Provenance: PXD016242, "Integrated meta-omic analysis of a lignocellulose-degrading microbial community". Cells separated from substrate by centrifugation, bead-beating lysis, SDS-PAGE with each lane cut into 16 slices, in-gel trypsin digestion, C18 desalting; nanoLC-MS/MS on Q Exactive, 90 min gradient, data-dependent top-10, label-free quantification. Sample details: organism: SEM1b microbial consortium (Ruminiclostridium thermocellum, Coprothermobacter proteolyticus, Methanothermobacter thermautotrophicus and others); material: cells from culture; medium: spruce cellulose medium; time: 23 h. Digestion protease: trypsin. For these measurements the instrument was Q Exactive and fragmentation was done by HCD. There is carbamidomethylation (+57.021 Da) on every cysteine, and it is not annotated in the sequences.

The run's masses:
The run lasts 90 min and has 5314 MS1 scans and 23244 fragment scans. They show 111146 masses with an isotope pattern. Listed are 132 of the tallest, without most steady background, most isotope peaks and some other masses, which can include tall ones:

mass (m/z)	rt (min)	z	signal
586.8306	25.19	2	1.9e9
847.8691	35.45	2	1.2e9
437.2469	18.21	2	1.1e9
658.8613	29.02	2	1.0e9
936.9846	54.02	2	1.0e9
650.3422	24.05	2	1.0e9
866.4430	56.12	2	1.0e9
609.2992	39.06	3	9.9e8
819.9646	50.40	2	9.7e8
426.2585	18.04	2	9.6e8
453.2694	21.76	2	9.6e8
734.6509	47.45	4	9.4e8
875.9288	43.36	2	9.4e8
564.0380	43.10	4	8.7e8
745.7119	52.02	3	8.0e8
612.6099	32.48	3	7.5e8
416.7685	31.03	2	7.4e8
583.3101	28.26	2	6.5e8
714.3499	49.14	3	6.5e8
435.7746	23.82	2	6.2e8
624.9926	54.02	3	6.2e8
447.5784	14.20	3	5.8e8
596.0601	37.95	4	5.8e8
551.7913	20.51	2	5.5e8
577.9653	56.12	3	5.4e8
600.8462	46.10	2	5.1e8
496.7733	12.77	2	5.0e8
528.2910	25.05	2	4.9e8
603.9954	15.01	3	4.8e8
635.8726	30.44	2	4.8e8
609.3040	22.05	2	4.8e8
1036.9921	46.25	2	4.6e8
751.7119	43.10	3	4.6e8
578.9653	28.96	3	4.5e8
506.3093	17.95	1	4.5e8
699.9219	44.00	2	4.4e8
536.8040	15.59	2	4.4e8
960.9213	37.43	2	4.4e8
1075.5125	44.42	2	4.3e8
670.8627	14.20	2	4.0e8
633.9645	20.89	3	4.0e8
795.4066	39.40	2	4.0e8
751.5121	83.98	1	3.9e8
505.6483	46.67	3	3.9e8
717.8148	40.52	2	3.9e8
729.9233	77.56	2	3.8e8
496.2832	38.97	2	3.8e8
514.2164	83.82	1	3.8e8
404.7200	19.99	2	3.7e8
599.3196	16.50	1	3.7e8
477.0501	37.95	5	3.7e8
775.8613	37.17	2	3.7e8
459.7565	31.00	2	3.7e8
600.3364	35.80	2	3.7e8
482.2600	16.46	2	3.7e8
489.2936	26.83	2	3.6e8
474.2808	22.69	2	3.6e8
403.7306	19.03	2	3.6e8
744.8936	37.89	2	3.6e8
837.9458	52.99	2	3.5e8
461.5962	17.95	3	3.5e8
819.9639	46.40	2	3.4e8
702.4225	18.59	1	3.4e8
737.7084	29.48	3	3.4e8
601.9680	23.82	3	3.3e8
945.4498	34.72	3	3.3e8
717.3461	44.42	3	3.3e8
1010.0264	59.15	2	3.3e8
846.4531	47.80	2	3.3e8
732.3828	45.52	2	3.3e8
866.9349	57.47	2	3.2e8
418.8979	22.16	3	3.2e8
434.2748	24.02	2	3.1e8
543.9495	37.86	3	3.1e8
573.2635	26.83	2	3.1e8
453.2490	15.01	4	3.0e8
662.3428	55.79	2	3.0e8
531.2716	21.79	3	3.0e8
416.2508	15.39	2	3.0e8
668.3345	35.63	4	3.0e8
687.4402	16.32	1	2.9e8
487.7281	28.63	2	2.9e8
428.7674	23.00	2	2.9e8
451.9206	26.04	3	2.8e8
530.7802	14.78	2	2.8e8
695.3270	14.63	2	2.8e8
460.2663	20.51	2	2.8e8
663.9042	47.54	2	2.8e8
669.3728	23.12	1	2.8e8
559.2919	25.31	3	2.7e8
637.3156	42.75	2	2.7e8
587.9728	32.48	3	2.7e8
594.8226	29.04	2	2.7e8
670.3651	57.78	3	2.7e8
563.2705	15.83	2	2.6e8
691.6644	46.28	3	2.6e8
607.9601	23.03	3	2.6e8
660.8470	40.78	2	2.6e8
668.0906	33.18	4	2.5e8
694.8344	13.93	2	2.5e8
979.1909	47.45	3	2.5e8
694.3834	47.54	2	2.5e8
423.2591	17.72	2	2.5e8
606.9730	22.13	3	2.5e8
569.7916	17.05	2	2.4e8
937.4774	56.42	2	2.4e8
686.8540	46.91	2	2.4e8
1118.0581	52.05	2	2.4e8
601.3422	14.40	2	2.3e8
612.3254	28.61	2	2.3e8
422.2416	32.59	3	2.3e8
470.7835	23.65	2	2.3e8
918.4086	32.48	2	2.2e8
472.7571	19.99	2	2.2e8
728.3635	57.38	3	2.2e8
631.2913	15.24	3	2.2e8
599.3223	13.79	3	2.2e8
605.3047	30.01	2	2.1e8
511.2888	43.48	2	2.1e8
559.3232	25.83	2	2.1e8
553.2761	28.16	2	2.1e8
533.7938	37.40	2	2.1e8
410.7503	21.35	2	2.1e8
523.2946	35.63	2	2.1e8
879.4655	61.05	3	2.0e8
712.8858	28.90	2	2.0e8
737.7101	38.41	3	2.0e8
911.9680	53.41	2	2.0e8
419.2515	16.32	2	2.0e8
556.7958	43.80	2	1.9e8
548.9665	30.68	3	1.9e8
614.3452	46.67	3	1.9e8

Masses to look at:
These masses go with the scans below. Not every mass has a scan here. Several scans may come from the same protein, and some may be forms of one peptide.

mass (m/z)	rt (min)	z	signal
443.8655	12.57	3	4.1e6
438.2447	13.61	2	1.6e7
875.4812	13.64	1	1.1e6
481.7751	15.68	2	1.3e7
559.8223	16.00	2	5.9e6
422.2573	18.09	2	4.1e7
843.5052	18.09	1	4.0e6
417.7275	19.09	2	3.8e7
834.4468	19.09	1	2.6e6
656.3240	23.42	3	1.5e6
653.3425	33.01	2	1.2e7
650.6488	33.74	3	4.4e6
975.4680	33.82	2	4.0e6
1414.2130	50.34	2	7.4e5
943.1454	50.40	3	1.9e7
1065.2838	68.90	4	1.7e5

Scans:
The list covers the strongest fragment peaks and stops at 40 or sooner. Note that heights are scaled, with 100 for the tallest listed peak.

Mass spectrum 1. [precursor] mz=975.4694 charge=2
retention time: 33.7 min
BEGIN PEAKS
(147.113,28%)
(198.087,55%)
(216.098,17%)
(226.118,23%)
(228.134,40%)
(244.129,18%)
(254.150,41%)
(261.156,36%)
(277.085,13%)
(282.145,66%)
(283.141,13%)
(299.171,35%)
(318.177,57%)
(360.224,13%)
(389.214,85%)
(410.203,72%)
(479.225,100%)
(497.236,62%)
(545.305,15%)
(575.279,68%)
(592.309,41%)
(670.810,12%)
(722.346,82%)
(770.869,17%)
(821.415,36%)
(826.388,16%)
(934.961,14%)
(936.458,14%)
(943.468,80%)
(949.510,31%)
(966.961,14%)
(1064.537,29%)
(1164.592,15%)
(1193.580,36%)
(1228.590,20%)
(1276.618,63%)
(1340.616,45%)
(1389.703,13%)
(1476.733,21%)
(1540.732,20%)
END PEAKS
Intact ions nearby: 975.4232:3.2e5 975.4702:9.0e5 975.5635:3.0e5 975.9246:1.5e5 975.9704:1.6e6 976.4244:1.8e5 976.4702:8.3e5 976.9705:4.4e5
Candidate: (-17.03)-QAVQSIM(+15.99)EDKVFGEAGNK
Probability: 99%
Labelled peaks: 147.113 y1+, 198.087 internal-QS-H2O, 216.098 internal-QS, 228.134 internal-VQ, 244.129 y2-NH3+, 254.150 a3+, 261.156 y2+, 277.085 internal-M(+15.99)E, 282.145 b3+, 299.171 internal-AVQ, 318.177 y3+, 389.214 y4+, 410.203 b4+, 479.225 b5-H2O+, 497.236 b5+, 575.279 y6+, 592.309 b6-H2O+, 670.810 y12++, 722.346 y7+, 770.869 y14++, 821.415 y8+, 826.388 y15-NH3++, 943.468 prec-CH4SO++, 949.510 y9+, 966.961 prec-NH3++, 1064.537 y10+, 1164.592 b11-CH4SO+, 1193.580 y11+, 1228.590 b11+, 1276.618 y12-CH4SO+, 1340.616 y12+, 1389.703 y13-CH4SO+, 1476.733 y14-CH4SO+, 1540.732 y14+

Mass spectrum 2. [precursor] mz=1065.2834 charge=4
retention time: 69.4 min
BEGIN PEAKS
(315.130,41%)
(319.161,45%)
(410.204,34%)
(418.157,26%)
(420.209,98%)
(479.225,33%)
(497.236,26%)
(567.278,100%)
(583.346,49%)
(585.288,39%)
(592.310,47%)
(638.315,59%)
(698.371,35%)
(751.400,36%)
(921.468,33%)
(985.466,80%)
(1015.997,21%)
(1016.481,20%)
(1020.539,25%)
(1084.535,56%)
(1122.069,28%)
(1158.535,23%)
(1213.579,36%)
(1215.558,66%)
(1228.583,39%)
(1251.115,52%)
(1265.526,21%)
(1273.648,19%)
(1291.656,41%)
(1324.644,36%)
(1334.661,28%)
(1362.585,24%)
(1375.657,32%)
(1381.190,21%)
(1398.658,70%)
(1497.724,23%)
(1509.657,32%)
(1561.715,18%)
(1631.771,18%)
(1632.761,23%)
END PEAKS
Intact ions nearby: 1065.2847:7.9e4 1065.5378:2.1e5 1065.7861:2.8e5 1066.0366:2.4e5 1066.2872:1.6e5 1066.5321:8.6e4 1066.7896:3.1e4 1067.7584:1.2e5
Compared with scan 1, the neutral mass is about 2308.18 Da heavier. Recurring here: scan 1's b4+, b5+ and b11+.
Candidate: (-17.03)-QAVQSIM(+15.99)EDKVFGEAGNKVVIEEFLVGQEVSM(+15.99)LAFTDGK
Probability: 99%
Labelled peaks: 315.130 internal-GQE, 319.161 y3+, 410.204 b4+, 420.209 y4+, 479.225 b5-H2O+, 497.236 b5+, 567.278 y5+, 592.310 b6-H2O+, 638.315 y6+, 751.400 y7+, 921.468 y9-CH4SO+, 985.466 y9+, 1015.997 b19++, 1020.539 y10-CH4SO+, 1084.535 y10+, 1122.069 b21++, 1213.579 y11+, 1228.583 b11+, 1251.115 b23++, 1324.644 b24++, 1334.661 y13-CH4SO+, 1375.657 b12+, 1381.190 b25++, 1398.658 y13+, 1497.724 y14+, 1561.715 b14+, 1632.761 b15+

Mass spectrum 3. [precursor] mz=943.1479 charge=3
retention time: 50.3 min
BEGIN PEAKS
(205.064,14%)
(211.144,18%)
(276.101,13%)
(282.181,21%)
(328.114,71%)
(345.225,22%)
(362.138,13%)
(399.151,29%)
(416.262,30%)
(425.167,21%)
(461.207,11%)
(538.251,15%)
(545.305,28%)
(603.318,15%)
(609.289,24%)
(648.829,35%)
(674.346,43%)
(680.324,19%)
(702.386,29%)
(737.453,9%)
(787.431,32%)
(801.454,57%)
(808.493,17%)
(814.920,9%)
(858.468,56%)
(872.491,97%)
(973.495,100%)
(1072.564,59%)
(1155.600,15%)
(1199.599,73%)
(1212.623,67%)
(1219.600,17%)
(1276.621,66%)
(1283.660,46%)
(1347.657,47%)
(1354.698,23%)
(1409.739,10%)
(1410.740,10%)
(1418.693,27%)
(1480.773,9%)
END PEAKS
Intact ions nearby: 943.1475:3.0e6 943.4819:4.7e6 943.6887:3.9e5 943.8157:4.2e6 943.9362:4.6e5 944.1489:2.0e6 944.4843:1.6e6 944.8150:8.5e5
Candidate: KIDM(+15.99)VVVAPDDPLAAGM(+15.99)VDALEEAGIR
Probability: 99%
Labelled peaks: 205.064 internal-GM(+15.99), 211.144 internal-PL, 276.101 internal-AGM(+15.99), 282.181 internal-PLA, 328.114 internal-PDD, 345.225 y3+, 362.138 internal-DM(+15.99)V, 399.151 internal-APDD, 416.262 y4+, 425.167 internal-PDDP, 461.207 internal-DM(+15.99)VV, 538.251 internal-PDDPL, 545.305 y5+, 603.318 b5+, 609.289 internal-PDDPLA, 648.829 b12++, 674.346 y6+, 702.386 b6+, 737.453 b7-CH4SO+, 787.431 y7+, 801.454 b7+, 808.493 b8-CH4SO+, 814.920 y16++, 858.468 y8+, 872.491 b8+, 973.495 y9+, 1072.564 y10+, 1155.600 y11-CH4SO+, 1199.599 b11+, 1212.623 y12-CH4SO+, 1219.600 y11+, 1276.621 y12+, 1283.660 y13-CH4SO+, 1347.657 y13+, 1354.698 y14-CH4SO+, 1409.739 b13+, 1410.740 b13+ isotope, 1418.693 y14+, 1480.773 b14+

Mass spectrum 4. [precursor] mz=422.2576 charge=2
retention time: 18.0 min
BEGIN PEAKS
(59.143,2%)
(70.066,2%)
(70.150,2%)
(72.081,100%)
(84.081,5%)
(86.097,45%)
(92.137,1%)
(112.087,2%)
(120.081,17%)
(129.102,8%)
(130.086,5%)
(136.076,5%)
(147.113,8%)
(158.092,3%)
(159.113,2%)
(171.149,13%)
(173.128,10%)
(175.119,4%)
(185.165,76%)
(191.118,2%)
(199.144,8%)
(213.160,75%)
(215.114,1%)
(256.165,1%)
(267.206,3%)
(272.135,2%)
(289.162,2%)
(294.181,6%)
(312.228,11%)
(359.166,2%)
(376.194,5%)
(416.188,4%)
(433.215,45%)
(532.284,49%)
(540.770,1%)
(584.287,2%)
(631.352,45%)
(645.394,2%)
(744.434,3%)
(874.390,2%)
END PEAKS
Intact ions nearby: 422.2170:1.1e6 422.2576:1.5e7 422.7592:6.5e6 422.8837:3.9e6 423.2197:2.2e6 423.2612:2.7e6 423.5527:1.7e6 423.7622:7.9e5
Candidate: VLVVGSGGR
Probability: 99%
Labelled peaks: 72.081 immonium V, 86.097 immonium L/I, 112.087 immonium R-NH3, 158.092 y1-NH3+, 171.149 internal-VV-CO, 175.119 y1+, 185.165 a2+, 199.144 internal-VV, 213.160 b2+, 215.114 y2-NH3+, 256.165 internal-VVG, 272.135 y3-NH3+, 289.162 y3+, 312.228 b3+, 359.166 y4-NH3+, 376.194 y4+, 416.188 y5-NH3+, 433.215 y5+, 532.284 y6+, 631.352 y7+, 744.434 y8+

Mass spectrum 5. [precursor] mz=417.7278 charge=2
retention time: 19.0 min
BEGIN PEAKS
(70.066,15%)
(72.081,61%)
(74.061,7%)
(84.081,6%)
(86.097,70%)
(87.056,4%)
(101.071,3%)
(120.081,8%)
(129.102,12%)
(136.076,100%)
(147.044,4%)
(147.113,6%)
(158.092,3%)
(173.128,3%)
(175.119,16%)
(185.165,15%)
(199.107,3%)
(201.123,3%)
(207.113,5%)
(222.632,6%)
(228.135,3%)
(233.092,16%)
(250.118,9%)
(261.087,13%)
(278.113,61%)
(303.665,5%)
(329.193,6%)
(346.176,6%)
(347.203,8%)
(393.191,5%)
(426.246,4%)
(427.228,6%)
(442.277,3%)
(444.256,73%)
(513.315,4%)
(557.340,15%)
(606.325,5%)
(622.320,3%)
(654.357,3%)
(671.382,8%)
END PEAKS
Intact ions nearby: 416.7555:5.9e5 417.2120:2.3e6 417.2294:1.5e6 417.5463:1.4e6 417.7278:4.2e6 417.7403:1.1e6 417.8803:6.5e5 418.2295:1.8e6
Candidate: YNIPTAR
Probability: 99%
Labelled peaks: 70.066 immonium P, 74.061 immonium T, 86.097 immonium L/I, 87.056 immonium N, 136.076 immonium Y, 158.092 y1-NH3+, 175.119 y1+, 199.107 internal-PT, 222.632 y4++, 228.135 internal-NI, 250.118 a2+, 261.087 b2-NH3+, 278.113 b2+, 329.193 y3-H2O+, 347.203 y3+, 426.246 y4-H2O+, 427.228 y4-NH3+, 444.256 y4+, 557.340 y5+, 654.357 y6-NH3+, 671.382 y6+

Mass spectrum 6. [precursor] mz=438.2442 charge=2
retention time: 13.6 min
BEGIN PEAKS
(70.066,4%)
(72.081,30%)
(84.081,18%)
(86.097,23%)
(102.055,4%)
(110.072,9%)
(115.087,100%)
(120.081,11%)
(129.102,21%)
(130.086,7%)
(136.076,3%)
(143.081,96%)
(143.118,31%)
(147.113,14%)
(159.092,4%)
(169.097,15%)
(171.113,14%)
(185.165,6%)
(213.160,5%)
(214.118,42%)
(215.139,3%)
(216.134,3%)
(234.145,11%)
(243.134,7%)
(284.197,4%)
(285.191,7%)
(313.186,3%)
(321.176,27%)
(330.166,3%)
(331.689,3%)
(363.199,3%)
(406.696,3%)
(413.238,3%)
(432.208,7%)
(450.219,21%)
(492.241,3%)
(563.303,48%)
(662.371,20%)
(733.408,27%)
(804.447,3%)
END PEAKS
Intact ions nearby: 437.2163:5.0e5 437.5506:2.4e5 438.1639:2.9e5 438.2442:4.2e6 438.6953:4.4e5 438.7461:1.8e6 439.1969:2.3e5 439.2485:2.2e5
Candidate: AAAVIESSK
Probability: 99%
Labelled peaks: 72.081 immonium V, 84.081 immonium K-NH3, 86.097 immonium L/I, 102.055 immonium E, 115.087 a2+, 129.102 y1-H2O+, 130.086 y1-NH3+, 143.081 b2+, 143.118 internal-AV-CO, 147.113 y1+, 171.113 internal-AV, 185.165 internal-VI-CO, 213.160 internal-VI, 214.118 b3+, 215.139 internal-IE-CO, 216.134 y2-H2O+, 234.145 y2+, 243.134 internal-IE, 284.197 internal-AVI, 285.191 a4+, 313.186 b4+, 321.176 y3+, 330.166 internal-IES, 331.689 y6++, 413.238 internal-AVIE, 432.208 y4-H2O+, 450.219 y4+, 563.303 y5+, 662.371 y6+, 733.408 y7+, 804.447 y8+

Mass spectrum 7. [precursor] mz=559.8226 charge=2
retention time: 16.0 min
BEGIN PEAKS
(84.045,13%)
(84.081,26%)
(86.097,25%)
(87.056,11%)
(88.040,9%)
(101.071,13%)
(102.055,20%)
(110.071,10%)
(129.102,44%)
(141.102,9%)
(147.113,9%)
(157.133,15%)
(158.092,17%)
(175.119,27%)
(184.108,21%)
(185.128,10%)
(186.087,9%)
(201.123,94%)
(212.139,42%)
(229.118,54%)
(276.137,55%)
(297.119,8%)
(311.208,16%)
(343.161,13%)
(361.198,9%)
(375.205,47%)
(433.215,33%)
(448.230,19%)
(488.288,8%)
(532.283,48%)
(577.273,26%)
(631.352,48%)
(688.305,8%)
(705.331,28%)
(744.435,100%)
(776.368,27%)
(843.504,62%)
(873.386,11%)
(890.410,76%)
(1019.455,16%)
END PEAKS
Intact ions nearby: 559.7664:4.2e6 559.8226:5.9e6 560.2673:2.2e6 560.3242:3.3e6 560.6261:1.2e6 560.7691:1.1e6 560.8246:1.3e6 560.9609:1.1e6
Relative to scan 4, the neutral mass is about 275.13 Da heavier. The peaks in common include that scan's y1+, y5+, y6+, y7+ and y8+. Shifted by that mass: scan 4's b2+ to 488.288 (b4+ here).
Candidate: M(+15.99)KVLVVGSGGR
Probability: 99%
Labelled peaks: 84.081 immonium K-NH3, 86.097 immonium L/I, 158.092 y1-NH3+, 175.119 y1+, 212.139 b2-CH4SO+, 276.137 b2+, 311.208 b3-CH4SO+, 375.205 b3+, 433.215 y5+, 488.288 b4+, 532.283 y6+, 631.352 y7+, 744.435 y8+, 843.504 y9+

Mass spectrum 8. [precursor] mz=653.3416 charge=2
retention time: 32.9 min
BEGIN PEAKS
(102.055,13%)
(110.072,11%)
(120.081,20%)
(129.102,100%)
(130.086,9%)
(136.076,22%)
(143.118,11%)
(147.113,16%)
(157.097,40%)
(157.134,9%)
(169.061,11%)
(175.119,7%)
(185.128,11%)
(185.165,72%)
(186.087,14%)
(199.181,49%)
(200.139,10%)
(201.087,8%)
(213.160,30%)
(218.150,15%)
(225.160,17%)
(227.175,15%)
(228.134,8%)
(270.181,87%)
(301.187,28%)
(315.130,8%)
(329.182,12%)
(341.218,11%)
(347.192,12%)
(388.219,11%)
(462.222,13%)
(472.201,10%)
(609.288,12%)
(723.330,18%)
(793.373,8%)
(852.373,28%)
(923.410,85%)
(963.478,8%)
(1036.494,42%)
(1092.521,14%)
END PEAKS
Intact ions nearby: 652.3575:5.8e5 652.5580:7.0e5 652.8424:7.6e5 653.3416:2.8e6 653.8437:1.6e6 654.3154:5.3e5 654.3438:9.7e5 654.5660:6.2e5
Candidate: GVIIAQ(+0.98)NFDEAK
Probability: 98%
Labelled peaks: 102.055 immonium E, 120.081 immonium F, 129.102 a2+, 130.086 y1-NH3+, 147.113 y1+, 157.097 b2+, 157.134 internal-IA-CO, 185.128 internal-IA, 185.165 internal-VI-CO, 199.181 internal-II-CO, 200.139 y2-H2O+, 201.087 internal-AQ(+0.98), 213.160 internal-VI, 218.150 y2+, 227.175 internal-II, 270.181 b3+, 315.130 internal-AQ(+0.98)N, 329.182 y3-H2O+, 347.192 y3+, 462.222 y4+, 609.288 y5+, 723.330 y6+, 852.373 y7+, 923.410 y8+, 1036.494 y9+

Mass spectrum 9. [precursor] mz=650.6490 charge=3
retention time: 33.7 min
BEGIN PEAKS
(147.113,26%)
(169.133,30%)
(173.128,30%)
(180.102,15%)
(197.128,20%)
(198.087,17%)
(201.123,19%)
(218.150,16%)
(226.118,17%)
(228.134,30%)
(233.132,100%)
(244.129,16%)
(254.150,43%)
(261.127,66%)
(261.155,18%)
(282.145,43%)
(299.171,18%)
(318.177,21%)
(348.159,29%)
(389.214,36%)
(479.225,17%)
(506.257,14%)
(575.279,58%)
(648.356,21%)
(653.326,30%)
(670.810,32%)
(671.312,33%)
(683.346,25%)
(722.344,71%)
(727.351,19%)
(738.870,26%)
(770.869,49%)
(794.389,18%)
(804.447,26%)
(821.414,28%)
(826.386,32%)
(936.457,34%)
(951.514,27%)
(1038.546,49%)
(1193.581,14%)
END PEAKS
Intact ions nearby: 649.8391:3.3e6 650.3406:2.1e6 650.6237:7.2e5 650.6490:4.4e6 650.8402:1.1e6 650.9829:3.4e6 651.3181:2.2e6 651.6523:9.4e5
The same neutral mass as scan 1, at another charge and at about the same time. Shared peaks include scan 1's y3+, y4+, y6+, y7+, y8+, y11+, y12++ and y14++.
Candidate: (-17.03)-QAVQSIM(+15.99)EDKVFGEAGNK
Probability: 99%
Labelled peaks: 147.113 y1+, 173.128 internal-SI-CO, 201.123 internal-SI, 228.134 internal-VQ, 233.132 internal-IM(+15.99)-CO, 244.129 y2-NH3+, 254.150 a3+, 261.127 internal-IM(+15.99), 261.155 y2+, 282.145 b3+, 299.171 internal-AVQ, 318.177 y3+, 348.159 internal-SIM(+15.99), 389.214 y4+, 479.225 b5-H2O+, 575.279 y6+, 670.810 y12++, 671.312 y12++ isotope, 722.344 y7+, 727.351 y13++, 738.870 y14-CH4SO++, 770.869 y14++, 821.414 y8+, 826.386 y15-NH3++, 1193.581 y11+

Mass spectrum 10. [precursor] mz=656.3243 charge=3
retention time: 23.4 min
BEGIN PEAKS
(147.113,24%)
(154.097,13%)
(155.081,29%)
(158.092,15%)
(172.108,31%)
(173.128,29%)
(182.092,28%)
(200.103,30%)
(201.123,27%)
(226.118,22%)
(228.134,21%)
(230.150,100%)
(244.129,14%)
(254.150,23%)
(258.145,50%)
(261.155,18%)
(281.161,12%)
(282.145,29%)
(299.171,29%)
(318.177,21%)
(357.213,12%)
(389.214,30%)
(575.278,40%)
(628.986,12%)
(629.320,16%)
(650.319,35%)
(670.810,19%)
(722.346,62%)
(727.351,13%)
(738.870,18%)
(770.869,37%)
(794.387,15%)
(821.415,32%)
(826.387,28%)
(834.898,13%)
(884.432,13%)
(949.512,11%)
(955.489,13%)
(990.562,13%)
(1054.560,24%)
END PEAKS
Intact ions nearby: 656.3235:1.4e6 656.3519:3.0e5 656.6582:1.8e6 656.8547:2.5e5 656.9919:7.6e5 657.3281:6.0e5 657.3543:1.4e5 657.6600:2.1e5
Against scan 9, this peptide measures about 17.03 Da heavier. Recurring here: scan 9's y3+, y4+, y6+, y7+, y8+, y12++, y13++ and y14++. Shifted by that mass: that scan's b3+ to 299.171.
Candidate: QAVQSIM(+15.99)EDKVFGEAGNK
Probability: 99%
Labelled peaks: 147.113 y1+, 172.108 a2+, 173.128 internal-SI-CO, 182.092 b2-H2O+, 200.103 b2+, 201.123 internal-SI, 228.134 internal-VQ, 244.129 y2-NH3+, 261.155 y2+, 281.161 b3-H2O+, 282.145 b3-NH3+, 299.171 b3+, 318.177 y3+, 389.214 y4+, 575.278 y6+, 650.319 prec-H2O+++, 670.810 y12++, 722.346 y7+, 727.351 y13++, 738.870 y14-CH4SO++, 770.869 y14++, 821.415 y8+, 826.387 y15-NH3++, 834.898 y15++, 884.432 y16++, 949.512 y9+

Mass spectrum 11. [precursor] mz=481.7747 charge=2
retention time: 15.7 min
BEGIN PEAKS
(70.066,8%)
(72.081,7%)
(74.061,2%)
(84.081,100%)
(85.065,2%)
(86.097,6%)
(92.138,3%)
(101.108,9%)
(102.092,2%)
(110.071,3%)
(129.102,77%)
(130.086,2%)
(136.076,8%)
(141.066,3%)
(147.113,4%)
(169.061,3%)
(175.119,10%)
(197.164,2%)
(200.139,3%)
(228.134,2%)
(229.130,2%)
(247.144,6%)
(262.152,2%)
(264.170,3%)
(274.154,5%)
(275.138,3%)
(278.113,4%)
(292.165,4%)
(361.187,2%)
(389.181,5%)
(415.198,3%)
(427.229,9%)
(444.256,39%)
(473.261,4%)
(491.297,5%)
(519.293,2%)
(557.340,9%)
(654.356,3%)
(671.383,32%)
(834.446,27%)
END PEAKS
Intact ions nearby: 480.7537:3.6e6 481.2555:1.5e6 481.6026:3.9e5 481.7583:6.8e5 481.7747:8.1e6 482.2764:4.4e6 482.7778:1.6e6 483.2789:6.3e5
Relative to scan 5, this peptide measures about 128.09 Da heavier. The peaks in common include that scan's y1+, y4+, y5+ and y6+.
Candidate: KYNIPTAR
Probability: 99%
Labelled peaks: 70.066 immonium P, 74.061 immonium T, 84.081 immonium K-NH3, 86.097 immonium L/I, 101.108 a1+, 136.076 immonium Y, 175.119 y1+, 200.139 internal-NI-CO, 228.134 internal-NI, 229.130 y2-NH3+, 264.170 a2+, 274.154 b2-H2O+, 275.138 b2-NH3+, 278.113 internal-YN, 292.165 b2+, 389.181 b3-NH3+, 427.229 y4-NH3+, 444.256 y4+, 473.261 prec-NH3++, 491.297 a4+, 519.293 b4+, 557.340 y5+, 654.356 y6-NH3+, 671.383 y6+, 834.446 y7+

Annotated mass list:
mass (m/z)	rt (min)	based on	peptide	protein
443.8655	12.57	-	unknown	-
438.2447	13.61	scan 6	AAAVIESSK	purD
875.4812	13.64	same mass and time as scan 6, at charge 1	AAAVIESSK	purD
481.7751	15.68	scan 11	KYNIPTAR	purD
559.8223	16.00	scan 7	M(+15.99)KVLVVGSGGR	purD
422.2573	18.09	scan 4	VLVVGSGGR	purD
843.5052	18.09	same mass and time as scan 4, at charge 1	VLVVGSGGR	purD
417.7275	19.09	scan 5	YNIPTAR	purD
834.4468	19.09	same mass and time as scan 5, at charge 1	YNIPTAR	purD
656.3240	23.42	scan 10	QAVQSIM(+15.99)EDKVFGEAGNK	purD
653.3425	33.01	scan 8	GVIIAQ(+0.98)NFDEAK	purD
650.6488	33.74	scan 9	(-17.03)-QAVQSIM(+15.99)EDKVFGEAGNK	purD
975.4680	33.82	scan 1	(-17.03)-QAVQSIM(+15.99)EDKVFGEAGNK	purD
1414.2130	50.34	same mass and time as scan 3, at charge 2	KIDM(+15.99)VVVAPDDPLAAGM(+15.99)VDALEEAGIR	purD
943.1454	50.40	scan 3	KIDM(+15.99)VVVAPDDPLAAGM(+15.99)VDALEEAGIR	purD
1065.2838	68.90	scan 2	(-17.03)-QAVQSIM(+15.99)EDKVFGEAGNKVVIEEFLVGQEVSM(+15.99)LAFTDGK	purD

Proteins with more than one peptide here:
- Scans 1, 2, 3, 4, 5, 6, 7, 8, 9, 10 and 11: 9 peptides of Phosphoribosylamine--glycine ligase (purD, A3DEU8, Acetivibrio thermocellus). These scans cover residues 1-11, 62-88, 95-103, 112-119 and 152-202 of its 419 residues.